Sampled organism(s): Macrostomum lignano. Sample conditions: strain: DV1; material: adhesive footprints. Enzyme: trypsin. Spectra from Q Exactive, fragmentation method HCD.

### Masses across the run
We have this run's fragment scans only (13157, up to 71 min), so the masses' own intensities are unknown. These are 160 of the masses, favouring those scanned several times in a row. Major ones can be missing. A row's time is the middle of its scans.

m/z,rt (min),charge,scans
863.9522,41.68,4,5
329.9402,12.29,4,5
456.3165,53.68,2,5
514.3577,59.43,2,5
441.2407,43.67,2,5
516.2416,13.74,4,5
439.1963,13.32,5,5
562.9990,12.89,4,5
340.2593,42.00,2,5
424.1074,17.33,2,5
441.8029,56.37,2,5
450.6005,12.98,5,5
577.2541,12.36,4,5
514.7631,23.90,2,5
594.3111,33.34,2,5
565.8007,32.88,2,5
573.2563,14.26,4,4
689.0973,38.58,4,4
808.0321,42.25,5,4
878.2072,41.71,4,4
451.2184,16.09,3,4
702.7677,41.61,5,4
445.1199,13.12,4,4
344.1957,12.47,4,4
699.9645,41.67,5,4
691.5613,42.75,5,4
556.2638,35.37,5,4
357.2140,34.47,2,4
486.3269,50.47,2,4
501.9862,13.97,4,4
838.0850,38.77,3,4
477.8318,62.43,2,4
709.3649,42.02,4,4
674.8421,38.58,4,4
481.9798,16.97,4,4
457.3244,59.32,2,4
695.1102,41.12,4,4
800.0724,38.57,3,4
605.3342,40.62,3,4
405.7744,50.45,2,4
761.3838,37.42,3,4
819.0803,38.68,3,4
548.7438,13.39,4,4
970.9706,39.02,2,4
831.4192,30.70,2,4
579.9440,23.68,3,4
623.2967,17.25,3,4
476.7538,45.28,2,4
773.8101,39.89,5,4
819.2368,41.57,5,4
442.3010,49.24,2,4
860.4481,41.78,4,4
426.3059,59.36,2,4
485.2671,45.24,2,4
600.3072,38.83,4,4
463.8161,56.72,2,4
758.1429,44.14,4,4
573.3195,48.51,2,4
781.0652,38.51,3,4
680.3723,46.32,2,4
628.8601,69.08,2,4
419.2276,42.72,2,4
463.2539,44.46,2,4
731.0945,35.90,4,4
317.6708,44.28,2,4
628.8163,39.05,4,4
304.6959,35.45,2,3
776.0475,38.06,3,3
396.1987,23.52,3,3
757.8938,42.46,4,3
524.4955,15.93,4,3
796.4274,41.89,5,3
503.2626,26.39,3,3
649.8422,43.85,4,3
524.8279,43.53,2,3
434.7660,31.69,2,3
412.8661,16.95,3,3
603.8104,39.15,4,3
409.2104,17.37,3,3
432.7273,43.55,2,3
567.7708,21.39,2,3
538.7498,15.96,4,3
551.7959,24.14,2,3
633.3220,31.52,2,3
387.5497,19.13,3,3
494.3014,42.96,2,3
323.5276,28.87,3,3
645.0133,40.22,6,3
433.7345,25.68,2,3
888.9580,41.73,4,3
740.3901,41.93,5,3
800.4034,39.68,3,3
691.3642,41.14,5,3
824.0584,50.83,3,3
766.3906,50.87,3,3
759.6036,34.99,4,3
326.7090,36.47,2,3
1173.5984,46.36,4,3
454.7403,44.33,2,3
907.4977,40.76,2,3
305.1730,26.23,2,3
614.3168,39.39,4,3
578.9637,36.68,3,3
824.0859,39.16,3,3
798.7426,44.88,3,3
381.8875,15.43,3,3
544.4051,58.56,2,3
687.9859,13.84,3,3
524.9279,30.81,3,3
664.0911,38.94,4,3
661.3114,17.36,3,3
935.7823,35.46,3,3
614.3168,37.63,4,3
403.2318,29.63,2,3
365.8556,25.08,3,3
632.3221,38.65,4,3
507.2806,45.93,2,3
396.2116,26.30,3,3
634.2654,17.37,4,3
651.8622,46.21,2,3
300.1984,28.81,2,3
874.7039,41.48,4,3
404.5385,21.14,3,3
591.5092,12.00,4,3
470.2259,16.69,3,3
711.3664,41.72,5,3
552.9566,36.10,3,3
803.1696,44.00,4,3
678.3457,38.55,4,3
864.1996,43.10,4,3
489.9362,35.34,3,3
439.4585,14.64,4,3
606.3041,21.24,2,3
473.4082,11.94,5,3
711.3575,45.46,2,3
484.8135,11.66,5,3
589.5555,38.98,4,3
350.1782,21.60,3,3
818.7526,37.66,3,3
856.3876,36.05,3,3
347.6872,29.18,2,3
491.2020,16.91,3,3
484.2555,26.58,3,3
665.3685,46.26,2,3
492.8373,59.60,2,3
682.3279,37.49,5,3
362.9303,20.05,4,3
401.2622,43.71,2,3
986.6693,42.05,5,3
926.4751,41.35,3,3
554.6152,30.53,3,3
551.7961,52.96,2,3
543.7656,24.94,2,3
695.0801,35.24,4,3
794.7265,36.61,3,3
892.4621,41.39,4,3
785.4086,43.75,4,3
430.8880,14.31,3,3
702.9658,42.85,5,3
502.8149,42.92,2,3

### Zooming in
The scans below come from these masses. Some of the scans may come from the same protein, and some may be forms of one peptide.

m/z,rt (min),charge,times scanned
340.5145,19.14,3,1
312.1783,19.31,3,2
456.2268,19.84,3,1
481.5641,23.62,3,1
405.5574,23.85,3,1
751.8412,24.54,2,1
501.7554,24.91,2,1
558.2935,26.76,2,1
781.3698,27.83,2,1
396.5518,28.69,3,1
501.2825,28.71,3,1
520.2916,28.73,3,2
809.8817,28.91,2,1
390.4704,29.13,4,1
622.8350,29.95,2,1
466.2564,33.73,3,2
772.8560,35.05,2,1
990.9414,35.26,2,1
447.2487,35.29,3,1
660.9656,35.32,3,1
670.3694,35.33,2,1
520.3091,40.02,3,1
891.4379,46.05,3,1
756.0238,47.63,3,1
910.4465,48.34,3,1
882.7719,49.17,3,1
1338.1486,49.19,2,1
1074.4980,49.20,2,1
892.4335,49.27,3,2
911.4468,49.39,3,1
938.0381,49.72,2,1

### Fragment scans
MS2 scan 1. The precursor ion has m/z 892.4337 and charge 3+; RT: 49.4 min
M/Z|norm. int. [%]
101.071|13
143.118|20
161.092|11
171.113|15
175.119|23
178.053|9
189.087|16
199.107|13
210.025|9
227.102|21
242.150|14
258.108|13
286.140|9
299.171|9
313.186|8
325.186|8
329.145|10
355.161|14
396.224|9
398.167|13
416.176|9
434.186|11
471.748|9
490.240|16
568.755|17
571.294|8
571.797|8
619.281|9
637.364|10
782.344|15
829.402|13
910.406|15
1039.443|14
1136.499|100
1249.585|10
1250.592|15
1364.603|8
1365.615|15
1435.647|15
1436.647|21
What it could be:
1) TSSASPINALQAVADLPEQYEWER, probability 0.99
From: VWFD domain-containing protein (A0A1I8GGF5)
Ions assigned:
y1: 175.119
y3: 490.240
y4: 619.281
y5: 782.344
y6: 910.406
y7: 1039.443
y8: 1136.499
y8++: 568.755
y9: 1249.585
y10: 1364.603
y11: 1435.647
b2: 189.087
b5: 434.186
b9: 829.402
b3-H2O: 258.108
b4-H2O: 329.145
b5-H2O: 416.176
a2: 161.092
AV-CO internal: 143.118
AV internal: 171.113
PE-CO internal: 199.107
PE internal: 227.102
LQ internal: 242.150
VAD internal: 286.140
INA internal: 299.171
ALQ internal: 313.186
PIN internal: 325.186
PEQ internal: 355.161
PINA internal: 396.224
PINALQ internal: 637.364
Q immonium: 101.071
y9 isotope: 1250.592
y11 isotope: 1436.647

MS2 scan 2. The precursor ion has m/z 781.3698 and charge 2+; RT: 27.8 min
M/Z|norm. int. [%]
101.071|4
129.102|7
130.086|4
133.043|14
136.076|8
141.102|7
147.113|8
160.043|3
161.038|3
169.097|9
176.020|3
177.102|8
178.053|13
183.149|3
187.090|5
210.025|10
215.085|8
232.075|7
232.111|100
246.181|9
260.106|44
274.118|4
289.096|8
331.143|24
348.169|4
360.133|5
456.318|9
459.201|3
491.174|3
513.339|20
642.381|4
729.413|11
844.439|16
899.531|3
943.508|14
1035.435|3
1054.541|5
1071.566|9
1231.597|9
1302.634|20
What it could be:
1) C[+57.0215]VAC[+57.0215]QVDSEGPIVK, probability 0.99
From: VWFD domain-containing protein (A0A1I8GGF5)
Ions assigned:
y1: 147.113
y2: 246.181
y4: 456.318
y5: 513.339
y6: 642.381
y7: 729.413
y8: 844.439
y9: 943.508
y10: 1071.566
y11: 1231.597
y12: 1302.634
b2: 260.106
b3: 331.143
b4: 491.174
y1-H2O: 129.102
y1-NH3: 130.086
y10-NH3: 1054.541
a1: 133.043
a2: 232.111
AC[+57.0215] internal: 232.075
C[+57.0215]Q internal: 289.096
AC[+57.0215]Q internal: 360.133
VAC[+57.0215]Q internal: 459.201
Q immonium: 101.071

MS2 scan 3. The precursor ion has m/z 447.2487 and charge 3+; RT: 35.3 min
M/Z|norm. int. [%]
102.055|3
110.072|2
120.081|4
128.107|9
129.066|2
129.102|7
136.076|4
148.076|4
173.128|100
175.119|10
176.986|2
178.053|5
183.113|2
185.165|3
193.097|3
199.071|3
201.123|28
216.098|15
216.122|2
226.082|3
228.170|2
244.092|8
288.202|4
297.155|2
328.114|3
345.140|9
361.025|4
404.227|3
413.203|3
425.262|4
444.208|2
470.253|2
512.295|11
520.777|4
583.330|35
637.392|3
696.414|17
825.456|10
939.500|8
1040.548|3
What it could be:
1) SLVTNEIASHLR, probability 0.99
From: VWFD domain-containing protein (A0A1I8GGF5)
Ions assigned:
y1: 175.119
y2: 288.202
y3: 425.262
y4: 512.295
y5: 583.330
y6: 696.414
y7: 825.456
y8: 939.500
y8++: 470.253
y9: 1040.548
y9++: 520.777
b2: 201.123
y7-H2O++: 404.227
b2-H2O: 183.113
a2: 173.128
TN internal: 216.098
NE-H2O internal: 226.082
NE internal: 244.092
TNE internal: 345.140
VTNE internal: 444.208
E immonium: 102.055
H immonium: 110.072

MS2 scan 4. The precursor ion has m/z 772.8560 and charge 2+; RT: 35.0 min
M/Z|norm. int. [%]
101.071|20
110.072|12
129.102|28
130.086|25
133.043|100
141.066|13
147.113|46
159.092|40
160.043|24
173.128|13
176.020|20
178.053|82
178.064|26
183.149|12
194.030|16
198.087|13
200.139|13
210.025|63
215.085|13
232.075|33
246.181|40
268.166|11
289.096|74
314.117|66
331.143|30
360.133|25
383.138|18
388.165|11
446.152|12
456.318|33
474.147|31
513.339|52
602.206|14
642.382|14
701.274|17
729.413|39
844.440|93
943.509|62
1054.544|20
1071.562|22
Relative to scan 2, this peptide measures about 17.03 Da lighter. The peaks in common include that scan's y2, y4, y5, y6, y7, y8, y9 and y10. Moved by the same mass: scan 2's b3 to 314.117, b4 to 474.147.
What it could be:
1) C[+39.9949]VAC[+57.0215]QVDSEGPIVK, probability 0.70
From: VWFD domain-containing protein (A0A1I8GGF5), if the peptide is right
Ions assigned:
y1: 147.113
y2: 246.181
y4: 456.318
y5: 513.339
y6: 642.382
y7: 729.413
y8: 844.440
y9: 943.509
y10: 1071.562
b3: 314.117
b4: 474.147
b5: 602.206
b6: 701.274
y1-H2O: 129.102
y1-NH3: 130.086
y10-NH3: 1054.544
a2: 215.085
a4: 446.152
AC[+57.0215] internal: 232.075
GPI internal: 268.166
C[+57.0215]Q internal: 289.096
VAC[+57.0215] internal: 331.143
AC[+57.0215]Q internal: 360.133
C[+57.0215]QV internal: 388.165
Q immonium: 101.071
C(cam) immonium: 133.043

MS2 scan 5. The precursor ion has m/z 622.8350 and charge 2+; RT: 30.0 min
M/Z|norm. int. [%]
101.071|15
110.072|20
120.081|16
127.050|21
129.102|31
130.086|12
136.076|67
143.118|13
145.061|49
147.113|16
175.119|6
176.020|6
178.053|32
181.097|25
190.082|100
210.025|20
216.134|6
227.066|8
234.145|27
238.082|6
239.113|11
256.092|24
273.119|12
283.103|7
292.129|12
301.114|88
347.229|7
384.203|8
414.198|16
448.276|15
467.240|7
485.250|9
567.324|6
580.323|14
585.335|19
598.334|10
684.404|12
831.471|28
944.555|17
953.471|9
What it could be:
1) [+57.0215]-DQIFVHTISK, probability 0.65
2) D[+57.0215]QIFVHTISK, probability 0.05
From: VWFD domain-containing protein (A0A1I8GGF5), if the peptide is right
Ions assigned (first sequence):
y1: 147.113
y2: 234.145
y3: 347.229
y4: 448.276
y5: 585.335
y6: 684.404
y7: 831.471
y8: 944.555
b2: 301.114
b3: 414.198
y1-H2O: 129.102
y1-NH3: 130.086
y2-H2O: 216.134
y5-H2O: 567.324
b2-H2O: 283.103
a1: 145.061
a2: 273.119
HT internal: 239.113
FVH internal: 384.203
FVHT internal: 485.250
Q immonium: 101.071
H immonium: 110.072
F immonium: 120.081

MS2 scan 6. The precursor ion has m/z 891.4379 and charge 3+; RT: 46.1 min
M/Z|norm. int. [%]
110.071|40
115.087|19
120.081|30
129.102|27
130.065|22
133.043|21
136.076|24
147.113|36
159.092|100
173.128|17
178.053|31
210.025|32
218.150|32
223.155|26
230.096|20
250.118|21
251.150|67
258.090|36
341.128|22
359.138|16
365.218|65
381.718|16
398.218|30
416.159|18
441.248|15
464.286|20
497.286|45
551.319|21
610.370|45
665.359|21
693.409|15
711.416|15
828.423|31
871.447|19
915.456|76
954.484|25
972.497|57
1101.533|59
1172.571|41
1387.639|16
What it could be:
1) HLFVLTC[+57.0215]TPC[+57.0215]TGLAWSYNSVFAK, probability 0.99
From: VWFD domain-containing protein (A0A1I8GGF5)
Ions assigned:
y1: 147.113
y2: 218.150
y3: 365.218
y4: 464.286
y5: 551.319
y6: 665.359
y7: 828.423
y8: 915.456
y9: 1101.533
y10: 1172.571
b2: 251.150
b3: 398.218
b4: 497.286
b5: 610.370
b6: 711.416
b7: 871.447
b8: 972.497
b12: 1387.639
y1-H2O: 129.102
b6-H2O: 693.409
b8-H2O: 954.484
a2: 223.155
PC[+57.0215]-CO internal: 230.096
PC[+57.0215] internal: 258.090
C[+57.0215]TP-H2O internal: 341.128
C[+57.0215]TP internal: 359.138
PC[+57.0215]TG internal: 416.159
H immonium: 110.071
F immonium: 120.081
C(cam) immonium: 133.043
Y immonium: 136.076
W immonium: 159.092

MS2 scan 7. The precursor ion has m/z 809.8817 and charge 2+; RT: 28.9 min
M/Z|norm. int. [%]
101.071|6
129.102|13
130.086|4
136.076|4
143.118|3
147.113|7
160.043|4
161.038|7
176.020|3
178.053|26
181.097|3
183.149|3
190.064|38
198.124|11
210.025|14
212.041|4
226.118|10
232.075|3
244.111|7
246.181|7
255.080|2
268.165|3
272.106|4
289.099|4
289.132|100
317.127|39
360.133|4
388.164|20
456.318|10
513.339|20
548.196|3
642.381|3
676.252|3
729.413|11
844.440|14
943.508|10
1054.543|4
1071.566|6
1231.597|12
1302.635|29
Compared with scan 2, this peptide measures about 57.02 Da heavier. Shared peaks include that scan's y5, y6, y7, y8, y9, y10, y11 and y12. Moved by the same mass: scan 2's b2 to 317.127, b3 to 388.164, b4 to 548.196.
What it could be:
1) [+57.0215]-C[+57.0215]VAC[+57.0215]QVDSEGPIVK, probability 0.60
From: VWFD domain-containing protein (A0A1I8GGF5), if the peptide is right
Ions assigned:
y1: 147.113
y2: 246.181
y4: 456.318
y5: 513.339
y6: 642.381
y7: 729.413
y8: 844.440
y9: 943.508
y10: 1071.566
y11: 1231.597
y12: 1302.635
b2: 317.127
b3: 388.164
b4: 548.196
b5: 676.252
y1-H2O: 129.102
y1-NH3: 130.086
y10-NH3: 1054.543
a1: 190.064
a2: 289.132
AC[+57.0215] internal: 232.075
GPI internal: 268.165
C[+57.0215]Q internal: 289.099
AC[+57.0215]Q internal: 360.133
Q immonium: 101.071

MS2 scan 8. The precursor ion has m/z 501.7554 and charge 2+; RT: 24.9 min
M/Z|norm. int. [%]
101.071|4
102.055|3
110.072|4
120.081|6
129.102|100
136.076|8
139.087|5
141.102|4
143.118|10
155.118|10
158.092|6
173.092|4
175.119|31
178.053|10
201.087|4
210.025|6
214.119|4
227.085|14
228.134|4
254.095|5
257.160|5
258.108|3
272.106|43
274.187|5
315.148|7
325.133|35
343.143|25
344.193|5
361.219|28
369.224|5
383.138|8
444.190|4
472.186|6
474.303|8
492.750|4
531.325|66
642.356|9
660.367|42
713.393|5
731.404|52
What it could be:
1) C[+39.9949]KAEGISVR, probability 0.75
From: VWFD domain-containing protein (A0A1I8GGF5), if the peptide is right
Ions assigned:
y1: 175.119
y2: 274.187
y3: 361.219
y4: 474.303
y5: 531.325
y6: 660.367
y7: 731.404
b2: 272.106
b3: 343.143
b4: 472.186
y1-NH3: 158.092
y2-NH3: 257.160
y3-NH3: 344.193
y6-H2O: 642.356
y7-H2O: 713.393
b2-H2O: 254.095
b3-H2O: 325.133
a3: 315.148
a4: 444.190
precursor-H2O++: 492.750
AE-CO internal: 173.092
AE internal: 201.087
AEG internal: 258.108
E immonium: 102.055

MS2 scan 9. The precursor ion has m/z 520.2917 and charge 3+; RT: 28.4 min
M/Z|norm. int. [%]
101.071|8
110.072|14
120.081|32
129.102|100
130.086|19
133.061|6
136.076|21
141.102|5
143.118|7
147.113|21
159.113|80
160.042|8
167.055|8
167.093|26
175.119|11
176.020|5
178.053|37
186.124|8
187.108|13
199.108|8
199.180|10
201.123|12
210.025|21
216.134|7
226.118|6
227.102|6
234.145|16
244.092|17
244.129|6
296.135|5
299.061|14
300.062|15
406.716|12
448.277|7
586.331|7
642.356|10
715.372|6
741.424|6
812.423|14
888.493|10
What it could be:
1) SVKDQIFVH[+57.0215]TISK, probability 0.90
From: VWFD domain-containing protein (A0A1I8GGF5)
Ions assigned:
y1: 147.113
y2: 234.145
y4: 448.277
y5: 642.356
y6: 741.424
y7: 888.493
b2: 187.108
y1-H2O: 129.102
y1-NH3: 130.086
y2-H2O: 216.134
a2: 159.113
Q immonium: 101.071
H immonium: 110.072
F immonium: 120.081

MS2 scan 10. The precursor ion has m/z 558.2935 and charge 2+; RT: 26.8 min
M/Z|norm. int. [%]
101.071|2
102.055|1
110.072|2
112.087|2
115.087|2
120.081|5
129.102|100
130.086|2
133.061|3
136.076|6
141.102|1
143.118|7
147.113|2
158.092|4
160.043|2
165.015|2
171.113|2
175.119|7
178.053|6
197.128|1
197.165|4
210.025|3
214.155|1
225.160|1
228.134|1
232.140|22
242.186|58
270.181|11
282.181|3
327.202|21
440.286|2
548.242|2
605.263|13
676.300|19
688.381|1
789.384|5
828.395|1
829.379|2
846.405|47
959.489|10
What it could be:
1) [+57.0215]-VLGLAGSNDGR, probability 0.85
From: VWFD domain-containing protein (A0A1I8GGF5)
Ions assigned:
y1: 175.119
y2: 232.140
y5: 548.242
y6: 605.263
y7: 676.300
y8: 789.384
y9: 846.405
y10: 959.489
b2: 270.181
b3: 327.202
b4: 440.286
y1-NH3: 158.092
y9-H2O: 828.395
y9-NH3: 829.379
a1: 129.102
a2: 242.186
LG-CO internal: 143.118
LG internal: 171.113
R-NH3 immonium: 112.087

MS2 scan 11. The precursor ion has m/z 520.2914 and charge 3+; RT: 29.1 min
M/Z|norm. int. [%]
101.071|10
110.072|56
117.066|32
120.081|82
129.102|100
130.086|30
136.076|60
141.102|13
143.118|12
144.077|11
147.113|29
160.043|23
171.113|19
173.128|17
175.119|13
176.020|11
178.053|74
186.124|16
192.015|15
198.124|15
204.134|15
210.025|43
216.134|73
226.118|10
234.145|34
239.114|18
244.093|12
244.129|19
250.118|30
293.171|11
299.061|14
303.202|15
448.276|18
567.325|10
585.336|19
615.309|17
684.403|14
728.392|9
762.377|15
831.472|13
The same precursor as scan 9. A modification may sit on another residue here, which would move the fragments between the two sites. The peaks in common include scan 9's y1, y2 and y4.
What it could be:
1) [+57.0215]-SVKDQIFVHTISK, probability 0.70
From: VWFD domain-containing protein (A0A1I8GGF5), if the peptide is right
Ions assigned:
y1: 147.113
y2: 234.145
y4: 448.276
y5: 585.336
y5++: 293.171
y6: 684.403
y7: 831.472
b2: 244.129
b5: 615.309
b6: 728.392
y1-H2O: 129.102
y1-NH3: 130.086
y5-H2O: 567.325
b2-H2O: 226.118
a1: 117.066
a2: 216.134
HT internal: 239.114
DQ internal: 244.093
Q immonium: 101.071
H immonium: 110.072
F immonium: 120.081

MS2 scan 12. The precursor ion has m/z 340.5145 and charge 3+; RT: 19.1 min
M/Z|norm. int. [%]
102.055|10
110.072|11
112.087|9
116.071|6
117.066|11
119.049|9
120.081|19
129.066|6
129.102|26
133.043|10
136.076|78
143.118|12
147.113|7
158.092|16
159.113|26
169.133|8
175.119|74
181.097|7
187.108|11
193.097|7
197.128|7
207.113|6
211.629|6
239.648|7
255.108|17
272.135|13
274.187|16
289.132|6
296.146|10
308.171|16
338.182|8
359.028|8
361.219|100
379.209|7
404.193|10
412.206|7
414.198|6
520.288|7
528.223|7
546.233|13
What it could be:
1) C[+57.0215]KAEGISVR, probability 0.98
From: VWFD domain-containing protein (A0A1I8GGF5)
Ions assigned:
y1: 175.119
y2: 274.187
y3: 361.219
b2: 289.132
b5: 546.233
y1-NH3: 158.092
b5-H2O: 528.223
a1: 133.043
E immonium: 102.055
R-NH3 immonium: 112.087

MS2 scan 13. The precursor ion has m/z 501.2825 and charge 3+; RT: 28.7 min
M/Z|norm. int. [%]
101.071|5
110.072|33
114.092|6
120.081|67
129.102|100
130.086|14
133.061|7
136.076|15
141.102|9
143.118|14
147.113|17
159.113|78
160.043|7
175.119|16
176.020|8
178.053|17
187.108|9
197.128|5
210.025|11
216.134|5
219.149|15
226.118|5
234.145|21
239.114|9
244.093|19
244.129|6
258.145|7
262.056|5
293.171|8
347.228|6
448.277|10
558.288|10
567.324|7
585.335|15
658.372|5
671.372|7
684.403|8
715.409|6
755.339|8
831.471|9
Against scan 9, this peptide measures about 57.03 Da lighter. Recurring here: that scan's b2, y1, y2 and y4. Shifted by that mass: scan 9's y5 to 585.335, y6 to 684.403, y7 to 831.471.
What it could be:
1) SVKDQIFVHTISK, probability 0.99
From: VWFD domain-containing protein (A0A1I8GGF5)
Ions assigned:
y1: 147.113
y2: 234.145
y3: 347.228
y4: 448.277
y5: 585.335
y5++: 293.171
y6: 684.403
y7: 831.471
y11++: 658.372
b2: 187.108
b5: 558.288
b6: 671.372
y1-H2O: 129.102
y1-NH3: 130.086
y2-H2O: 216.134
y5-H2O: 567.324
a2: 159.113
HT internal: 239.114
DQ internal: 244.093
KD internal: 244.129
Q immonium: 101.071
H immonium: 110.072
F immonium: 120.081

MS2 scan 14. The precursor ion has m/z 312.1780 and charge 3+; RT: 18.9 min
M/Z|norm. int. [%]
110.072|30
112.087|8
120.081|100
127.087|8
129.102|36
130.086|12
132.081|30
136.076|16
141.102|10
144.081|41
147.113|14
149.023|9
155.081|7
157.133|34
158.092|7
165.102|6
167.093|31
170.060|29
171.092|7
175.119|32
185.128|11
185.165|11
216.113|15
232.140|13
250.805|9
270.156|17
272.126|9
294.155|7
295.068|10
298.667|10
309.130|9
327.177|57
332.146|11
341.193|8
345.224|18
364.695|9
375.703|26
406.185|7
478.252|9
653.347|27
What it could be:
1) LAPGGH[+57.0215]LGR, probability 0.90
From: Large ribosomal subunit protein uL4 C-terminal domain-containing protein (BOX15_Mlig026115g3, A0A267FS98)
Ions assigned:
y1: 175.119
y2: 232.140
y3: 345.224
y4++: 270.156
y5++: 298.667
y6: 653.347
y6++: 327.177
y7++: 375.703
y7+++: 250.805
b2: 185.128
y1-NH3: 158.092
a2: 157.133
GGH[+57.0215] internal: 309.130
PGGH[+57.0215] internal: 406.185
H immonium: 110.072
R-NH3 immonium: 112.087

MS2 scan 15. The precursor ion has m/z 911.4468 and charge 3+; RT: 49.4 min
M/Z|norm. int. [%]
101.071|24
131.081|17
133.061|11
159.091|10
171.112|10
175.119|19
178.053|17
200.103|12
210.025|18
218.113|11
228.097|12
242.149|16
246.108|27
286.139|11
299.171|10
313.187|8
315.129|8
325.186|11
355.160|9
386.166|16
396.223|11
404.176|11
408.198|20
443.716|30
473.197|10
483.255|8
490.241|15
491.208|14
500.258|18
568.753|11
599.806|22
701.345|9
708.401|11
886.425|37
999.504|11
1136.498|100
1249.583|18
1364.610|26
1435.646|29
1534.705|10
Against scan 1, the neutral mass is about 57.04 Da heavier. The peaks in common include scan 1's y1, y3, y8, y8++, y9, y10 and y11. Moved by the same mass: that scan's b9 to 886.425.
What it could be:
1) [+57.0215]-TSSASPINALQAVADLPEQYEWER, probability 0.65
From: VWFD domain-containing protein (A0A1I8GGF5), if the peptide is right
Ions assigned:
y1: 175.119
y3: 490.241
y8: 1136.498
y8++: 568.753
y9: 1249.583
y10: 1364.610
y11: 1435.646
y12: 1534.705
b2: 246.108
b4: 404.176
b5: 491.208
b7: 701.345
b9: 886.425
b10: 999.504
b2-H2O: 228.097
b3-H2O: 315.129
b4-H2O: 386.166
b5-H2O: 473.197
a1: 131.081
a2: 218.113
AV internal: 171.112
QA internal: 200.103
LQ internal: 242.149
VAD internal: 286.139
INA internal: 299.171
ALQ internal: 313.187
PIN internal: 325.186
PEQ internal: 355.160
PINA internal: 396.223
Q immonium: 101.071
W immonium: 159.091

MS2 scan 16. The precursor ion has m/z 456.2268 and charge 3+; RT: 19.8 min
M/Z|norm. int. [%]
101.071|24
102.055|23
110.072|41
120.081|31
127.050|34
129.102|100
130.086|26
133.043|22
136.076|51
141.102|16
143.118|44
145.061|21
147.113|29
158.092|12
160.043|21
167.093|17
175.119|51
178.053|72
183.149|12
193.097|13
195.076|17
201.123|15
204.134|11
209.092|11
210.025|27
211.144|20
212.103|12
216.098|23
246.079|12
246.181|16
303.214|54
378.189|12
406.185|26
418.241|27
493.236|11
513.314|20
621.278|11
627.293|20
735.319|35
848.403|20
What it could be:
1) LPGNHLNNTC[+57.0215]AR, probability 0.99
From: Cilia- and flagella-associated protein 126 (A0A1I8INY0)
Ions assigned:
y1: 175.119
y3: 406.185
y5: 621.278
y6: 735.319
y7: 848.403
y8++: 493.236
y11++: 627.293
b2: 211.144
y1-NH3: 158.092
a2: 183.149
H immonium: 110.072
C(cam) immonium: 133.043

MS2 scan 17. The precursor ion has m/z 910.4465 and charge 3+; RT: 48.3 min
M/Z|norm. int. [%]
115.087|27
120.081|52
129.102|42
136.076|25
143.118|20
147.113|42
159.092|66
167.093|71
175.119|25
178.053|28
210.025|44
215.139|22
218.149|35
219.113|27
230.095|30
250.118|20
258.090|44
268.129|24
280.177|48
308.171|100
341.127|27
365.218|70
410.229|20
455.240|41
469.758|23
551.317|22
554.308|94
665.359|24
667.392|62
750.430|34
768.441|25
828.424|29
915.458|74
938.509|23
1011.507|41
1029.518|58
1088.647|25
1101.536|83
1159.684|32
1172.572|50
What it could be:
1) [+57.0215]-HLFVLTC[+57.0215]TPC[+57.0215]TGLAWSYNSVFAK, probability 0.45
2) H[+57.0215]LFVLTC[+57.0215]TPC[+57.0215]TGLAWSYNSVFAK, probability 0.30
From: VWFD domain-containing protein (A0A1I8GGF5), if the peptide is right
Ions assigned (first sequence):
y1: 147.113
y2: 218.149
y3: 365.218
y5: 551.317
y6: 665.359
y7: 828.424
y8: 915.458
y9: 1101.536
y10: 1172.572
b2: 308.171
b3: 455.240
b4: 554.308
b5: 667.392
b6: 768.441
b8: 1029.518
y1-H2O: 129.102
b6-H2O: 750.430
b8-H2O: 1011.507
a1: 167.093
a2: 280.177
LT internal: 215.139
FA internal: 219.113
PC[+57.0215]-CO internal: 230.095
PC[+57.0215] internal: 258.090
F immonium: 120.081
Y immonium: 136.076
W immonium: 159.092

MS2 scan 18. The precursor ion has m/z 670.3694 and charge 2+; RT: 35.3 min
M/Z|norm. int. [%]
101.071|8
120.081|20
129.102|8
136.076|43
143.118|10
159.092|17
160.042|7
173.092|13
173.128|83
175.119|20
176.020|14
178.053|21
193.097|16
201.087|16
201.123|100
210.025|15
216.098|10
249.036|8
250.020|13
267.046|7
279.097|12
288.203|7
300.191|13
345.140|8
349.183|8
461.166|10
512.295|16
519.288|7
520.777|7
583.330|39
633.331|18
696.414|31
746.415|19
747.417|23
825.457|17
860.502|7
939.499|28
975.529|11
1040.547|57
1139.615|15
Same neutral mass as scan 3, at another charge and at about the same time. Shared peaks include scan 3's y2, y4, y5, y6, y7, y8, y9 and y9++.
What it could be:
1) SLVTNEIASHLR, probability 0.99
From: VWFD domain-containing protein (A0A1I8GGF5)
Ions assigned:
y1: 175.119
y2: 288.203
y4: 512.295
y5: 583.330
y6: 696.414
y7: 825.457
y8: 939.499
y9: 1040.547
y9++: 520.777
y10: 1139.615
b2: 201.123
b3: 300.191
a2: 173.128
TN internal: 216.098
TNE internal: 345.140

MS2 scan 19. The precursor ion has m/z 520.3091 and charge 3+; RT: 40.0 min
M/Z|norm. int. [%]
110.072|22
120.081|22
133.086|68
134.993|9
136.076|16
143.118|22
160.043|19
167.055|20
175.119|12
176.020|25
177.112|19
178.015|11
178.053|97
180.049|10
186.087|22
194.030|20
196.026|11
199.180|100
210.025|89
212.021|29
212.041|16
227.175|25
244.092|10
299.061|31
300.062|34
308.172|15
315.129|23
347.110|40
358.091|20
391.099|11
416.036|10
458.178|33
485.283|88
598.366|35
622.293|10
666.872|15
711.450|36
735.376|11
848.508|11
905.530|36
What it could be:
1) IIANELGHLLPGVGR, probability 0.99
From: Cilia- and flagella-associated protein 126 (A0A1I8INY0)
Ions assigned:
y1: 175.119
y5: 485.283
y6: 598.366
y7: 711.450
y8: 848.508
y9: 905.530
y13++: 666.872
b2: 227.175
a2: 199.180
LGH internal: 308.172
ANE internal: 315.129
H immonium: 110.072

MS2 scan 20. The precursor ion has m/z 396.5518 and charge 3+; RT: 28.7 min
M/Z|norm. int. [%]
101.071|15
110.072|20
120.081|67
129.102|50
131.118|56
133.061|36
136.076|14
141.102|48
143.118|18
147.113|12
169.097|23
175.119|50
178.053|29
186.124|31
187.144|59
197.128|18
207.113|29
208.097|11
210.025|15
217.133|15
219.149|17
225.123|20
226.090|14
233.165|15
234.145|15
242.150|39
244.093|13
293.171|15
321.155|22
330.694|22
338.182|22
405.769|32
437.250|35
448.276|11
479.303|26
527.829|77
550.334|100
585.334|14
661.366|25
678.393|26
Compared with scan 13, this peptide measures about 314.19 Da lighter. Recurring here: scan 13's y1, y2, y4, y5 and y5++. Moved by the same mass: that scan's b5 to 244.093 (b2 here).
What it could be:
1) DQIFVHTISK, probability 0.90
From: VWFD domain-containing protein (A0A1I8GGF5)
Ions assigned:
y1: 147.113
y2: 234.145
y4: 448.276
y5: 585.334
y5++: 293.171
b2: 244.093
y1-H2O: 129.102
Q immonium: 101.071
H immonium: 110.072
F immonium: 120.081

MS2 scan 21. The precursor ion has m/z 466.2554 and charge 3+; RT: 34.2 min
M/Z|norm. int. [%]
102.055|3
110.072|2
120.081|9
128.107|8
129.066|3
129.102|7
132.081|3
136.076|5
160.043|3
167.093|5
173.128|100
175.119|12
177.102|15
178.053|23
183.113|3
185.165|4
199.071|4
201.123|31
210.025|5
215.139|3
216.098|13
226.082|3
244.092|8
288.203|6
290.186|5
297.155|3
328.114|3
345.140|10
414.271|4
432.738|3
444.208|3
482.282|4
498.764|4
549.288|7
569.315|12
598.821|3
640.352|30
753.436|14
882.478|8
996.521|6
Against scan 3, the neutral mass is about 57.02 Da heavier. Recurring here: that scan's b2, y1 and y2. Moved by the same mass: that scan's y3 to 482.282, y4 to 569.315, y5 to 640.352, y6 to 753.436, y7 to 882.478.
What it could be:
1) SLVTNEIASH[+57.0215]LR, probability 0.90
From: VWFD domain-containing protein (A0A1I8GGF5)
Ions assigned:
y1: 175.119
y2: 288.203
y3: 482.282
y4: 569.315
y5: 640.352
y6: 753.436
y7: 882.478
y8: 996.521
y8++: 498.764
y9++: 549.288
y10++: 598.821
b2: 201.123
y7-H2O++: 432.738
b2-H2O: 183.113
a2: 173.128
TN internal: 216.098
NE-H2O internal: 226.082
NE internal: 244.092
TNE internal: 345.140
VTNE internal: 444.208
E immonium: 102.055
H immonium: 110.072

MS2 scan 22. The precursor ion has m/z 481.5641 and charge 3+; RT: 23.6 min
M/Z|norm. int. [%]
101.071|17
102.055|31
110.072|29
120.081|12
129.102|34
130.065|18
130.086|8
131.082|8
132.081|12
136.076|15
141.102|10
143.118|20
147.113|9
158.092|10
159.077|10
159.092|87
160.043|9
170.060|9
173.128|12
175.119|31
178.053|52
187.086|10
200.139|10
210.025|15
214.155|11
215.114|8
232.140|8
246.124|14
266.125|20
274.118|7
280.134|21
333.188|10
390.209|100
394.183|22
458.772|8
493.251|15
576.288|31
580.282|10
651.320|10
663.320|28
What it could be:
1) AGHQVSAESWGTGR, probability 0.99
From: Large ribosomal subunit protein uL4 C-terminal domain-containing protein (BOX15_Mlig026115g3, A0A267FS98)
Ions assigned:
y1: 175.119
y2: 232.140
y3: 333.188
y4: 390.209
y5: 576.288
y6: 663.320
b3: 266.125
b4: 394.183
b5: 493.251
b6: 580.282
b7: 651.320
y1-NH3: 158.092
y2-NH3: 215.114
y5-NH3++: 280.134
a2: 101.071
SA-CO internal: 131.082
SA internal: 159.077
SW-CO internal: 246.124
SW internal: 274.118
E immonium: 102.055
H immonium: 110.072
W immonium: 159.092

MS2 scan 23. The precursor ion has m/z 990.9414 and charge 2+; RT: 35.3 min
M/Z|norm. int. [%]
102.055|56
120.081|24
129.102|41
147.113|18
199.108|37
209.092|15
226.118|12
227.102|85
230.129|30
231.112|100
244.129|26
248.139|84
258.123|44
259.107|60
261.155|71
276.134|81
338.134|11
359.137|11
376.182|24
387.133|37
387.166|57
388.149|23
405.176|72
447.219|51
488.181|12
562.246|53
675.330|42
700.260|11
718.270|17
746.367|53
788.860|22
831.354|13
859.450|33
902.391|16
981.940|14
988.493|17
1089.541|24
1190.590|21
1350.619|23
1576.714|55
What it could be:
1) QFEPEC[+57.0215]TTELALDADNK, probability 0.99
From: VWFD domain-containing protein (A0A1I8GGF5)
Ions assigned:
y1: 147.113
y2: 261.155
y3: 376.182
y4: 447.219
y5: 562.246
y6: 675.330
y7: 746.367
y8: 859.450
y9: 988.493
y10: 1089.541
y11: 1190.590
y12: 1350.619
y14: 1576.714
y14++: 788.860
b2: 276.134
b3: 405.176
y1-H2O: 129.102
y2-NH3: 244.129
b2-H2O: 258.123
b2-NH3: 259.107
b3-H2O: 387.166
b3-NH3: 388.149
a2: 248.139
precursor-H2O++: 981.940
EP-CO internal: 199.108
EP-H2O internal: 209.092
EP internal: 227.102
PEC[+57.0215] internal: 387.133
PEC[+57.0215]T internal: 488.181
PEC[+57.0215]TTE internal: 718.270
E immonium: 102.055
F immonium: 120.081

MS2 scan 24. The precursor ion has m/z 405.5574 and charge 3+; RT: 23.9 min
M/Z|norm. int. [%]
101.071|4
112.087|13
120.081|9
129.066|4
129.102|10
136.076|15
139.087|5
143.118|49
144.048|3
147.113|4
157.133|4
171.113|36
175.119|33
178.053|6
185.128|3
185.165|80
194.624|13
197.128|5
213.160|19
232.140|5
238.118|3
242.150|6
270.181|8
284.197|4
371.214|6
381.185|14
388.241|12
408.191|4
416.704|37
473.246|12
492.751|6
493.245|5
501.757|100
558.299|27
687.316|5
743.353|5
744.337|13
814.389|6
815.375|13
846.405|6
What it could be:
1) VLGLAGSNDGRR, probability 0.99
From: VWFD domain-containing protein (A0A1I8GGF5)
Ions assigned:
y1: 175.119
y3: 388.241
y3++: 194.624
y7++: 381.185
y8++: 416.704
y9++: 473.246
y10++: 501.757
y11++: 558.299
b2: 213.160
b3: 270.181
y3-NH3: 371.214
y6-NH3: 687.316
y7-H2O: 743.353
y7-NH3: 744.337
y8-H2O: 814.389
y8-NH3: 815.375
y8-NH3++: 408.191
y10-H2O++: 492.751
y10-NH3++: 493.245
a2: 185.165
AG-CO internal: 101.071
AG internal: 129.066
LG-CO internal: 143.118
LA-CO internal: 157.133
LG internal: 171.113
LA internal: 185.128
GLA internal: 242.150
LGL internal: 284.197
R-NH3 immonium: 112.087

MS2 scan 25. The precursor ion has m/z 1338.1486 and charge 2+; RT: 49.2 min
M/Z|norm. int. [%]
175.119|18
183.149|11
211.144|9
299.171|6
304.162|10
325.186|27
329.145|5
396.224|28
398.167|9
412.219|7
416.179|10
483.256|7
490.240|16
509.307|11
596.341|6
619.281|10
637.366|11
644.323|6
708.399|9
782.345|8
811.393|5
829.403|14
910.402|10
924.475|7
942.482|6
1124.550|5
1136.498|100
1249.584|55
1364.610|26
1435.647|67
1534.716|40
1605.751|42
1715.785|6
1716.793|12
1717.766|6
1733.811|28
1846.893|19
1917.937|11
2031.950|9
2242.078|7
Same neutral mass as scan 1, at another charge and at about the same time. Shared peaks include scan 1's y3, y4, y5, y6, y8, y9, y10 and y11.
What it could be:
1) TSSASPINALQAVADLPEQYEWER, probability 0.99
From: VWFD domain-containing protein (A0A1I8GGF5)
Ions assigned:
y1: 175.119
y2: 304.162
y3: 490.240
y4: 619.281
y5: 782.345
y6: 910.402
y8: 1136.498
y9: 1249.584
y10: 1364.610
y11: 1435.647
y12: 1534.716
y13: 1605.751
y14: 1733.811
y15: 1846.893
y16: 1917.937
b7: 644.323
b9: 829.403
b10: 942.482
y14-H2O: 1715.785
y14-NH3: 1716.793
b4-H2O: 329.145
b5-H2O: 416.179
b9-H2O: 811.393
b10-H2O: 924.475
b12-NH3: 1124.550
PI-CO internal: 183.149
PI internal: 211.144
INA internal: 299.171
PIN internal: 325.186
PINA internal: 396.224
SPIN internal: 412.219
PINAL internal: 509.307
PINALQ internal: 637.366

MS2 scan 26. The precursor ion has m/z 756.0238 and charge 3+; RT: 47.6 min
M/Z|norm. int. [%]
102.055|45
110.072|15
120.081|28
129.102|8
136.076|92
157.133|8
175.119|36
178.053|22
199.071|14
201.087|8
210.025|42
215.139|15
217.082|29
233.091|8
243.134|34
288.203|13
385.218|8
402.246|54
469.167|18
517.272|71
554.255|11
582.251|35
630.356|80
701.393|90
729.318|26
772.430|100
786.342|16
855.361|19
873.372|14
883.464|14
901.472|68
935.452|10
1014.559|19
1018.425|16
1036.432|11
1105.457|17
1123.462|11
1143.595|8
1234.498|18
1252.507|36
What it could be:
1) SDEHLFGSYSELEAALDNLR, probability 0.99
From: VWFD domain-containing protein (A0A1I8GGF5)
Ions assigned:
y1: 175.119
y2: 288.203
y3: 402.246
y4: 517.272
y5: 630.356
y6: 701.393
y7: 772.430
y8: 901.472
y9: 1014.559
y10: 1143.595
b4: 469.167
b5: 582.251
b6: 729.318
b7: 786.342
b8: 873.372
b9: 1036.432
b10: 1123.462
b11: 1252.507
y3-NH3: 385.218
y8-H2O: 883.464
b8-H2O: 855.361
b9-H2O: 1018.425
b10-H2O: 1105.457
b11-H2O: 1234.498
a5: 554.255
SE-H2O internal: 199.071
EA internal: 201.087
EL-CO internal: 215.139
SE internal: 217.082
EL internal: 243.134
E immonium: 102.055
H immonium: 110.072
F immonium: 120.081
Y immonium: 136.076

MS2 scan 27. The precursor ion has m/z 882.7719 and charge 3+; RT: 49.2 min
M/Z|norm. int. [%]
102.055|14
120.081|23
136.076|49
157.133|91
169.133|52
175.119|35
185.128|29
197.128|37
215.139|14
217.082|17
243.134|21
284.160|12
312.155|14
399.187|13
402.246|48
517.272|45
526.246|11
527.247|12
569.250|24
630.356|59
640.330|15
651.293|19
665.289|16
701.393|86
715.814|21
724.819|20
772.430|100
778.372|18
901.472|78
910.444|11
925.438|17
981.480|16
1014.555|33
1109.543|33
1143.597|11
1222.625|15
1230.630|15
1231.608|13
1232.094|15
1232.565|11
Relative to scan 26, the neutral mass is about 380.24 Da heavier. Shared peaks include that scan's y3, y4, y5, y6, y7, y8, y9 and y10.
What it could be:
1) ALPVSDEHLFGSYSELEAALDNLR, probability 0.99
From: VWFD domain-containing protein (A0A1I8GGF5)
Ions assigned:
y1: 175.119
y3: 402.246
y4: 517.272
y5: 630.356
y6: 701.393
y7: 772.430
y8: 901.472
y9: 1014.555
y10: 1143.597
y11: 1230.630
b2: 185.128
a2: 157.133
PV-CO internal: 169.133
PV internal: 197.128
EL-CO internal: 215.139
SE internal: 217.082
EL internal: 243.134
PVS internal: 284.160
PVSD internal: 399.187
PVSDEH internal: 665.289
E immonium: 102.055
F immonium: 120.081
Y immonium: 136.076

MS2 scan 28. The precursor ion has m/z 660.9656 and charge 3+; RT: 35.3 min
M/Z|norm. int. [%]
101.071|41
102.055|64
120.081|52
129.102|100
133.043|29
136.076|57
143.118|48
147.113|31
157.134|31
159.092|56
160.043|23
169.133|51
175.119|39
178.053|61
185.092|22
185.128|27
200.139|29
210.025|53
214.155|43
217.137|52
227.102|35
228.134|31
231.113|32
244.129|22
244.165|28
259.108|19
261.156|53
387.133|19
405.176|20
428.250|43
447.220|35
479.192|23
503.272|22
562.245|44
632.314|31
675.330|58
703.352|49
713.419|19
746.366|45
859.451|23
Same neutral mass as scan 23, in a different charge state and at about the same time. The peaks in common include scan 23's b3, y1, y2, y4, y5, y6, y7 and y8.
What it could be:
1) QFEPEC[+57.0215]TTELALDADNK, probability 0.99
From: VWFD domain-containing protein (A0A1I8GGF5)
Ions assigned:
y1: 147.113
y2: 261.156
y4: 447.220
y5: 562.245
y6: 675.330
y7: 746.366
y8: 859.451
b3: 405.176
y1-H2O: 129.102
y2-NH3: 244.129
b2-NH3: 259.108
a1: 101.071
PEC[+57.0215] internal: 387.133
E immonium: 102.055
F immonium: 120.081
C(cam) immonium: 133.043

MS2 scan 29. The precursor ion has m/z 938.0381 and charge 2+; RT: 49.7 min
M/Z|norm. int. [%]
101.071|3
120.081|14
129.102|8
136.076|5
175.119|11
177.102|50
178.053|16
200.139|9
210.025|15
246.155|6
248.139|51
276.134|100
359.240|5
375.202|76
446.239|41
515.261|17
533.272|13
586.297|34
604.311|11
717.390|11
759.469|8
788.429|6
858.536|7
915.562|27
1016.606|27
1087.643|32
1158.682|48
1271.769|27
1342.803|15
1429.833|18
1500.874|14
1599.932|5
What it could be:
1) [+57.0215]-FAVASAIAATGVTSLVLAR, probability 0.75
From: Large ribosomal subunit protein uL4 C-terminal domain-containing protein (BOX15_Mlig026115g3, A0A267FS98), if the peptide is right
Ions assigned:
y1: 175.119
y2: 246.155
y3: 359.240
y7: 759.469
y8: 858.536
y9: 915.562
y10: 1016.606
y11: 1087.643
y12: 1158.682
y13: 1271.769
y14: 1342.803
y15: 1429.833
y16: 1500.874
y17: 1599.932
b2: 276.134
b3: 375.202
b4: 446.239
b5: 533.272
b6: 604.311
b7: 717.390
b8: 788.429
b5-H2O: 515.261
b6-H2O: 586.297
a1: 177.102
a2: 248.139
F immonium: 120.081

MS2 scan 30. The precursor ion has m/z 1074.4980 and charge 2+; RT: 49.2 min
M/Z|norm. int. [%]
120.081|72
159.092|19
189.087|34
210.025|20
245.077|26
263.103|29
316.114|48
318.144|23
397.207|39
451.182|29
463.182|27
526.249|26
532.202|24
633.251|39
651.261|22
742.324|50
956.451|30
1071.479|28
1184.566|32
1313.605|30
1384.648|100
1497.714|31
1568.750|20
What it could be:
1) TSFDEAIAELDTLSEESYK, probability 0.99
From: Uncharacterized protein (BOX15_Mlig021321g1, A0A267E929)
Ions assigned:
y3: 397.207
y4: 526.249
y6: 742.324
y8: 956.451
y9: 1071.479
y10: 1184.566
y11: 1313.605
y12: 1384.648
y13: 1497.714
y14: 1568.750
b2: 189.087
b4: 451.182
b6: 651.261
b3-H2O: 318.144
b6-H2O: 633.251
DE internal: 245.077
FD internal: 263.103
DEA internal: 316.114
FDEA internal: 463.182
F immonium: 120.081

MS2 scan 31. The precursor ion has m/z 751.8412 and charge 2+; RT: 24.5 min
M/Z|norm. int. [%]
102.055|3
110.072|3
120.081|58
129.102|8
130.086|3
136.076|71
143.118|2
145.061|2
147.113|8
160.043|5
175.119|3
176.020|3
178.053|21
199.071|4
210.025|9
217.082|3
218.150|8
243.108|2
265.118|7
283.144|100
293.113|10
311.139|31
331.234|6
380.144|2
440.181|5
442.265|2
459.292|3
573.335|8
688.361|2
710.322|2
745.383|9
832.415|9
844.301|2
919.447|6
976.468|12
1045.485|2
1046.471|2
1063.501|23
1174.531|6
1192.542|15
What it could be:
1) FYESGSSGDNQLAK, probability 0.99
From: VWFD domain-containing protein (A0A1I8GGF5)
Ions assigned:
y1: 147.113
y2: 218.150
y3: 331.234
y4: 459.292
y5: 573.335
y6: 688.361
y7: 745.383
y8: 832.415
y9: 919.447
y10: 976.468
y11: 1063.501
y12: 1192.542
b2: 311.139
b3: 440.181
y1-H2O: 129.102
y1-NH3: 130.086
y4-NH3: 442.265
y11-H2O: 1045.485
y11-NH3: 1046.471
y12-H2O: 1174.531
a2: 283.144
SG internal: 145.061
ES-H2O internal: 199.071
ES internal: 217.082
NQ internal: 243.108
YE-CO internal: 265.118
YE internal: 293.113
YES internal: 380.144
E immonium: 102.055
F immonium: 120.081
Y immonium: 136.076

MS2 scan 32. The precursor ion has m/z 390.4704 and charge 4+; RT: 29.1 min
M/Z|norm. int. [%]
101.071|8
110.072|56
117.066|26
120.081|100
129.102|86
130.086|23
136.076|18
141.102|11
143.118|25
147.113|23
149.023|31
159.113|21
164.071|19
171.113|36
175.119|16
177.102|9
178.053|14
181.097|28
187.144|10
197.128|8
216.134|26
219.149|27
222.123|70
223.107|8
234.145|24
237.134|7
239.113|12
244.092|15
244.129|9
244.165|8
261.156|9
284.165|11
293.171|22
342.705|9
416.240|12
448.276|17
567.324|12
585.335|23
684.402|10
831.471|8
Same neutral mass as scan 9, at another charge. A modification may sit on another residue here, which would move the fragments between the two sites. The peaks in common include scan 9's y1, y2 and y4.
What it could be:
1) [+57.0215]-SVKDQIFVHTISK, probability 0.65
From: VWFD domain-containing protein (A0A1I8GGF5), if the peptide is right
Ions assigned:
y1: 147.113
y2: 234.145
y4: 448.276
y5: 585.335
y5++: 293.171
y6: 684.402
y6++: 342.705
y7: 831.471
y7++: 416.240
b2: 244.129
y1-H2O: 129.102
y1-NH3: 130.086
y5-H2O: 567.324
y5-H2O++: 284.165
a1: 117.066
a2: 216.134
VH internal: 237.134
HT internal: 239.113
DQ internal: 244.092
Q immonium: 101.071
H immonium: 110.072
F immonium: 120.081

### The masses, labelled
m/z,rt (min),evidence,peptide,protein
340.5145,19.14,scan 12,C[+57.0215]KAEGISVR,VWFD domain-containing protein (A0A1I8GGF5)
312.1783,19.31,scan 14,LAPGGH[+57.0215]LGR,Large ribosomal subunit protein uL4 C-terminal domain-containing protein (A0A267FS98)
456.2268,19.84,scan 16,LPGNHLNNTC[+57.0215]AR,Cilia- and flagella-associated protein 126 (A0A1I8INY0)
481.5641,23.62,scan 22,AGHQVSAESWGTGR,Large ribosomal subunit protein uL4 C-terminal domain-containing protein (A0A267FS98)
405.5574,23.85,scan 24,VLGLAGSNDGRR,VWFD domain-containing protein (A0A1I8GGF5)
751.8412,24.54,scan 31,FYESGSSGDNQLAK,VWFD domain-containing protein (A0A1I8GGF5)
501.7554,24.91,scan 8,C[+39.9949]KAEGISVR (uncertain),"VWFD domain-containing protein (A0A1I8GGF5), if the peptide is right"
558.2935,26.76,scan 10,[+57.0215]-VLGLAGSNDGR,VWFD domain-containing protein (A0A1I8GGF5)
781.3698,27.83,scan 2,C[+57.0215]VAC[+57.0215]QVDSEGPIVK,VWFD domain-containing protein (A0A1I8GGF5)
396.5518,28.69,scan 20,DQIFVHTISK,VWFD domain-containing protein (A0A1I8GGF5)
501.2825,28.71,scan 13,SVKDQIFVHTISK,VWFD domain-containing protein (A0A1I8GGF5)
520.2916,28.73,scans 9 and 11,SVKDQIFVH[+57.0215]TISK,VWFD domain-containing protein (A0A1I8GGF5)
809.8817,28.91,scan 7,[+57.0215]-C[+57.0215]VAC[+57.0215]QVDSEGPIVK (uncertain),"VWFD domain-containing protein (A0A1I8GGF5), if the peptide is right"
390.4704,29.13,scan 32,[+57.0215]-SVKDQIFVHTISK (uncertain),"VWFD domain-containing protein (A0A1I8GGF5), if the peptide is right"
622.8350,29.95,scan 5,[+57.0215]-DQIFVHTISK (uncertain),"VWFD domain-containing protein (A0A1I8GGF5), if the peptide is right"
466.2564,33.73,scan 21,SLVTNEIASH[+57.0215]LR,VWFD domain-containing protein (A0A1I8GGF5)
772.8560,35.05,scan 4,C[+39.9949]VAC[+57.0215]QVDSEGPIVK (uncertain),"VWFD domain-containing protein (A0A1I8GGF5), if the peptide is right"
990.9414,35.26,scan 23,QFEPEC[+57.0215]TTELALDADNK,VWFD domain-containing protein (A0A1I8GGF5)
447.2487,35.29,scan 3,SLVTNEIASHLR,VWFD domain-containing protein (A0A1I8GGF5)
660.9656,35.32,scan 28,QFEPEC[+57.0215]TTELALDADNK,VWFD domain-containing protein (A0A1I8GGF5)
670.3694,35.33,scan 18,SLVTNEIASHLR,VWFD domain-containing protein (A0A1I8GGF5)
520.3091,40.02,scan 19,IIANELGHLLPGVGR,Cilia- and flagella-associated protein 126 (A0A1I8INY0)
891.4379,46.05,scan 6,HLFVLTC[+57.0215]TPC[+57.0215]TGLAWSYNSVFAK,VWFD domain-containing protein (A0A1I8GGF5)
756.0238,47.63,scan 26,SDEHLFGSYSELEAALDNLR,VWFD domain-containing protein (A0A1I8GGF5)
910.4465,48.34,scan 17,[+57.0215]-HLFVLTC[+57.0215]TPC[+57.0215]TGLAWSYNSVFAK (only a guess),"VWFD domain-containing protein (A0A1I8GGF5), if the peptide is right"
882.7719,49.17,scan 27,ALPVSDEHLFGSYSELEAALDNLR,VWFD domain-containing protein (A0A1I8GGF5)
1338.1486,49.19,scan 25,TSSASPINALQAVADLPEQYEWER,VWFD domain-containing protein (A0A1I8GGF5)
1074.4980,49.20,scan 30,TSFDEAIAELDTLSEESYK,Uncharacterized protein (A0A267E929)
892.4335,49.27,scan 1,TSSASPINALQAVADLPEQYEWER,VWFD domain-containing protein (A0A1I8GGF5)
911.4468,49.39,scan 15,[+57.0215]-TSSASPINALQAVADLPEQYEWER (uncertain),"VWFD domain-containing protein (A0A1I8GGF5), if the peptide is right"
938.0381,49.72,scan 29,[+57.0215]-FAVASAIAATGVTSLVLAR (uncertain),"Large ribosomal subunit protein uL4 C-terminal domain-containing protein (A0A267FS98), if the peptide is right"

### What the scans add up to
- Scans 1, 2, 3, 6, 9, 10, 12, 13, 18, 20, 21, 23, 24, 25, 26, 27, 28 and 31: 13 peptides of VWFD domain-containing protein (A0A1I8GGF5). These scans cover residues 3515-3526, 3621-3629, 3634-3647, 3716-3739, 3743-3766, 3771-3793, 3797-3809, 3846-3862 and 3873-3898 of its 3924 residues. Scans 4, 5, 7, 8, 11, 15, 17 and 32 may belong here too.
- Scans 14 and 22: 2 peptides of Large ribosomal subunit protein uL4 C-terminal domain-containing protein (BOX15_Mlig026115g3, A0A267FS98). These scans cover residues 63-76 and 245-253 of its 385 residues. Scan 29 may belong here too.
- Scans 16 and 19: 2 peptides of Cilia- and flagella-associated protein 126 (A0A1I8INY0). These scans cover residues 224-238 and 257-268 of its 1384 residues.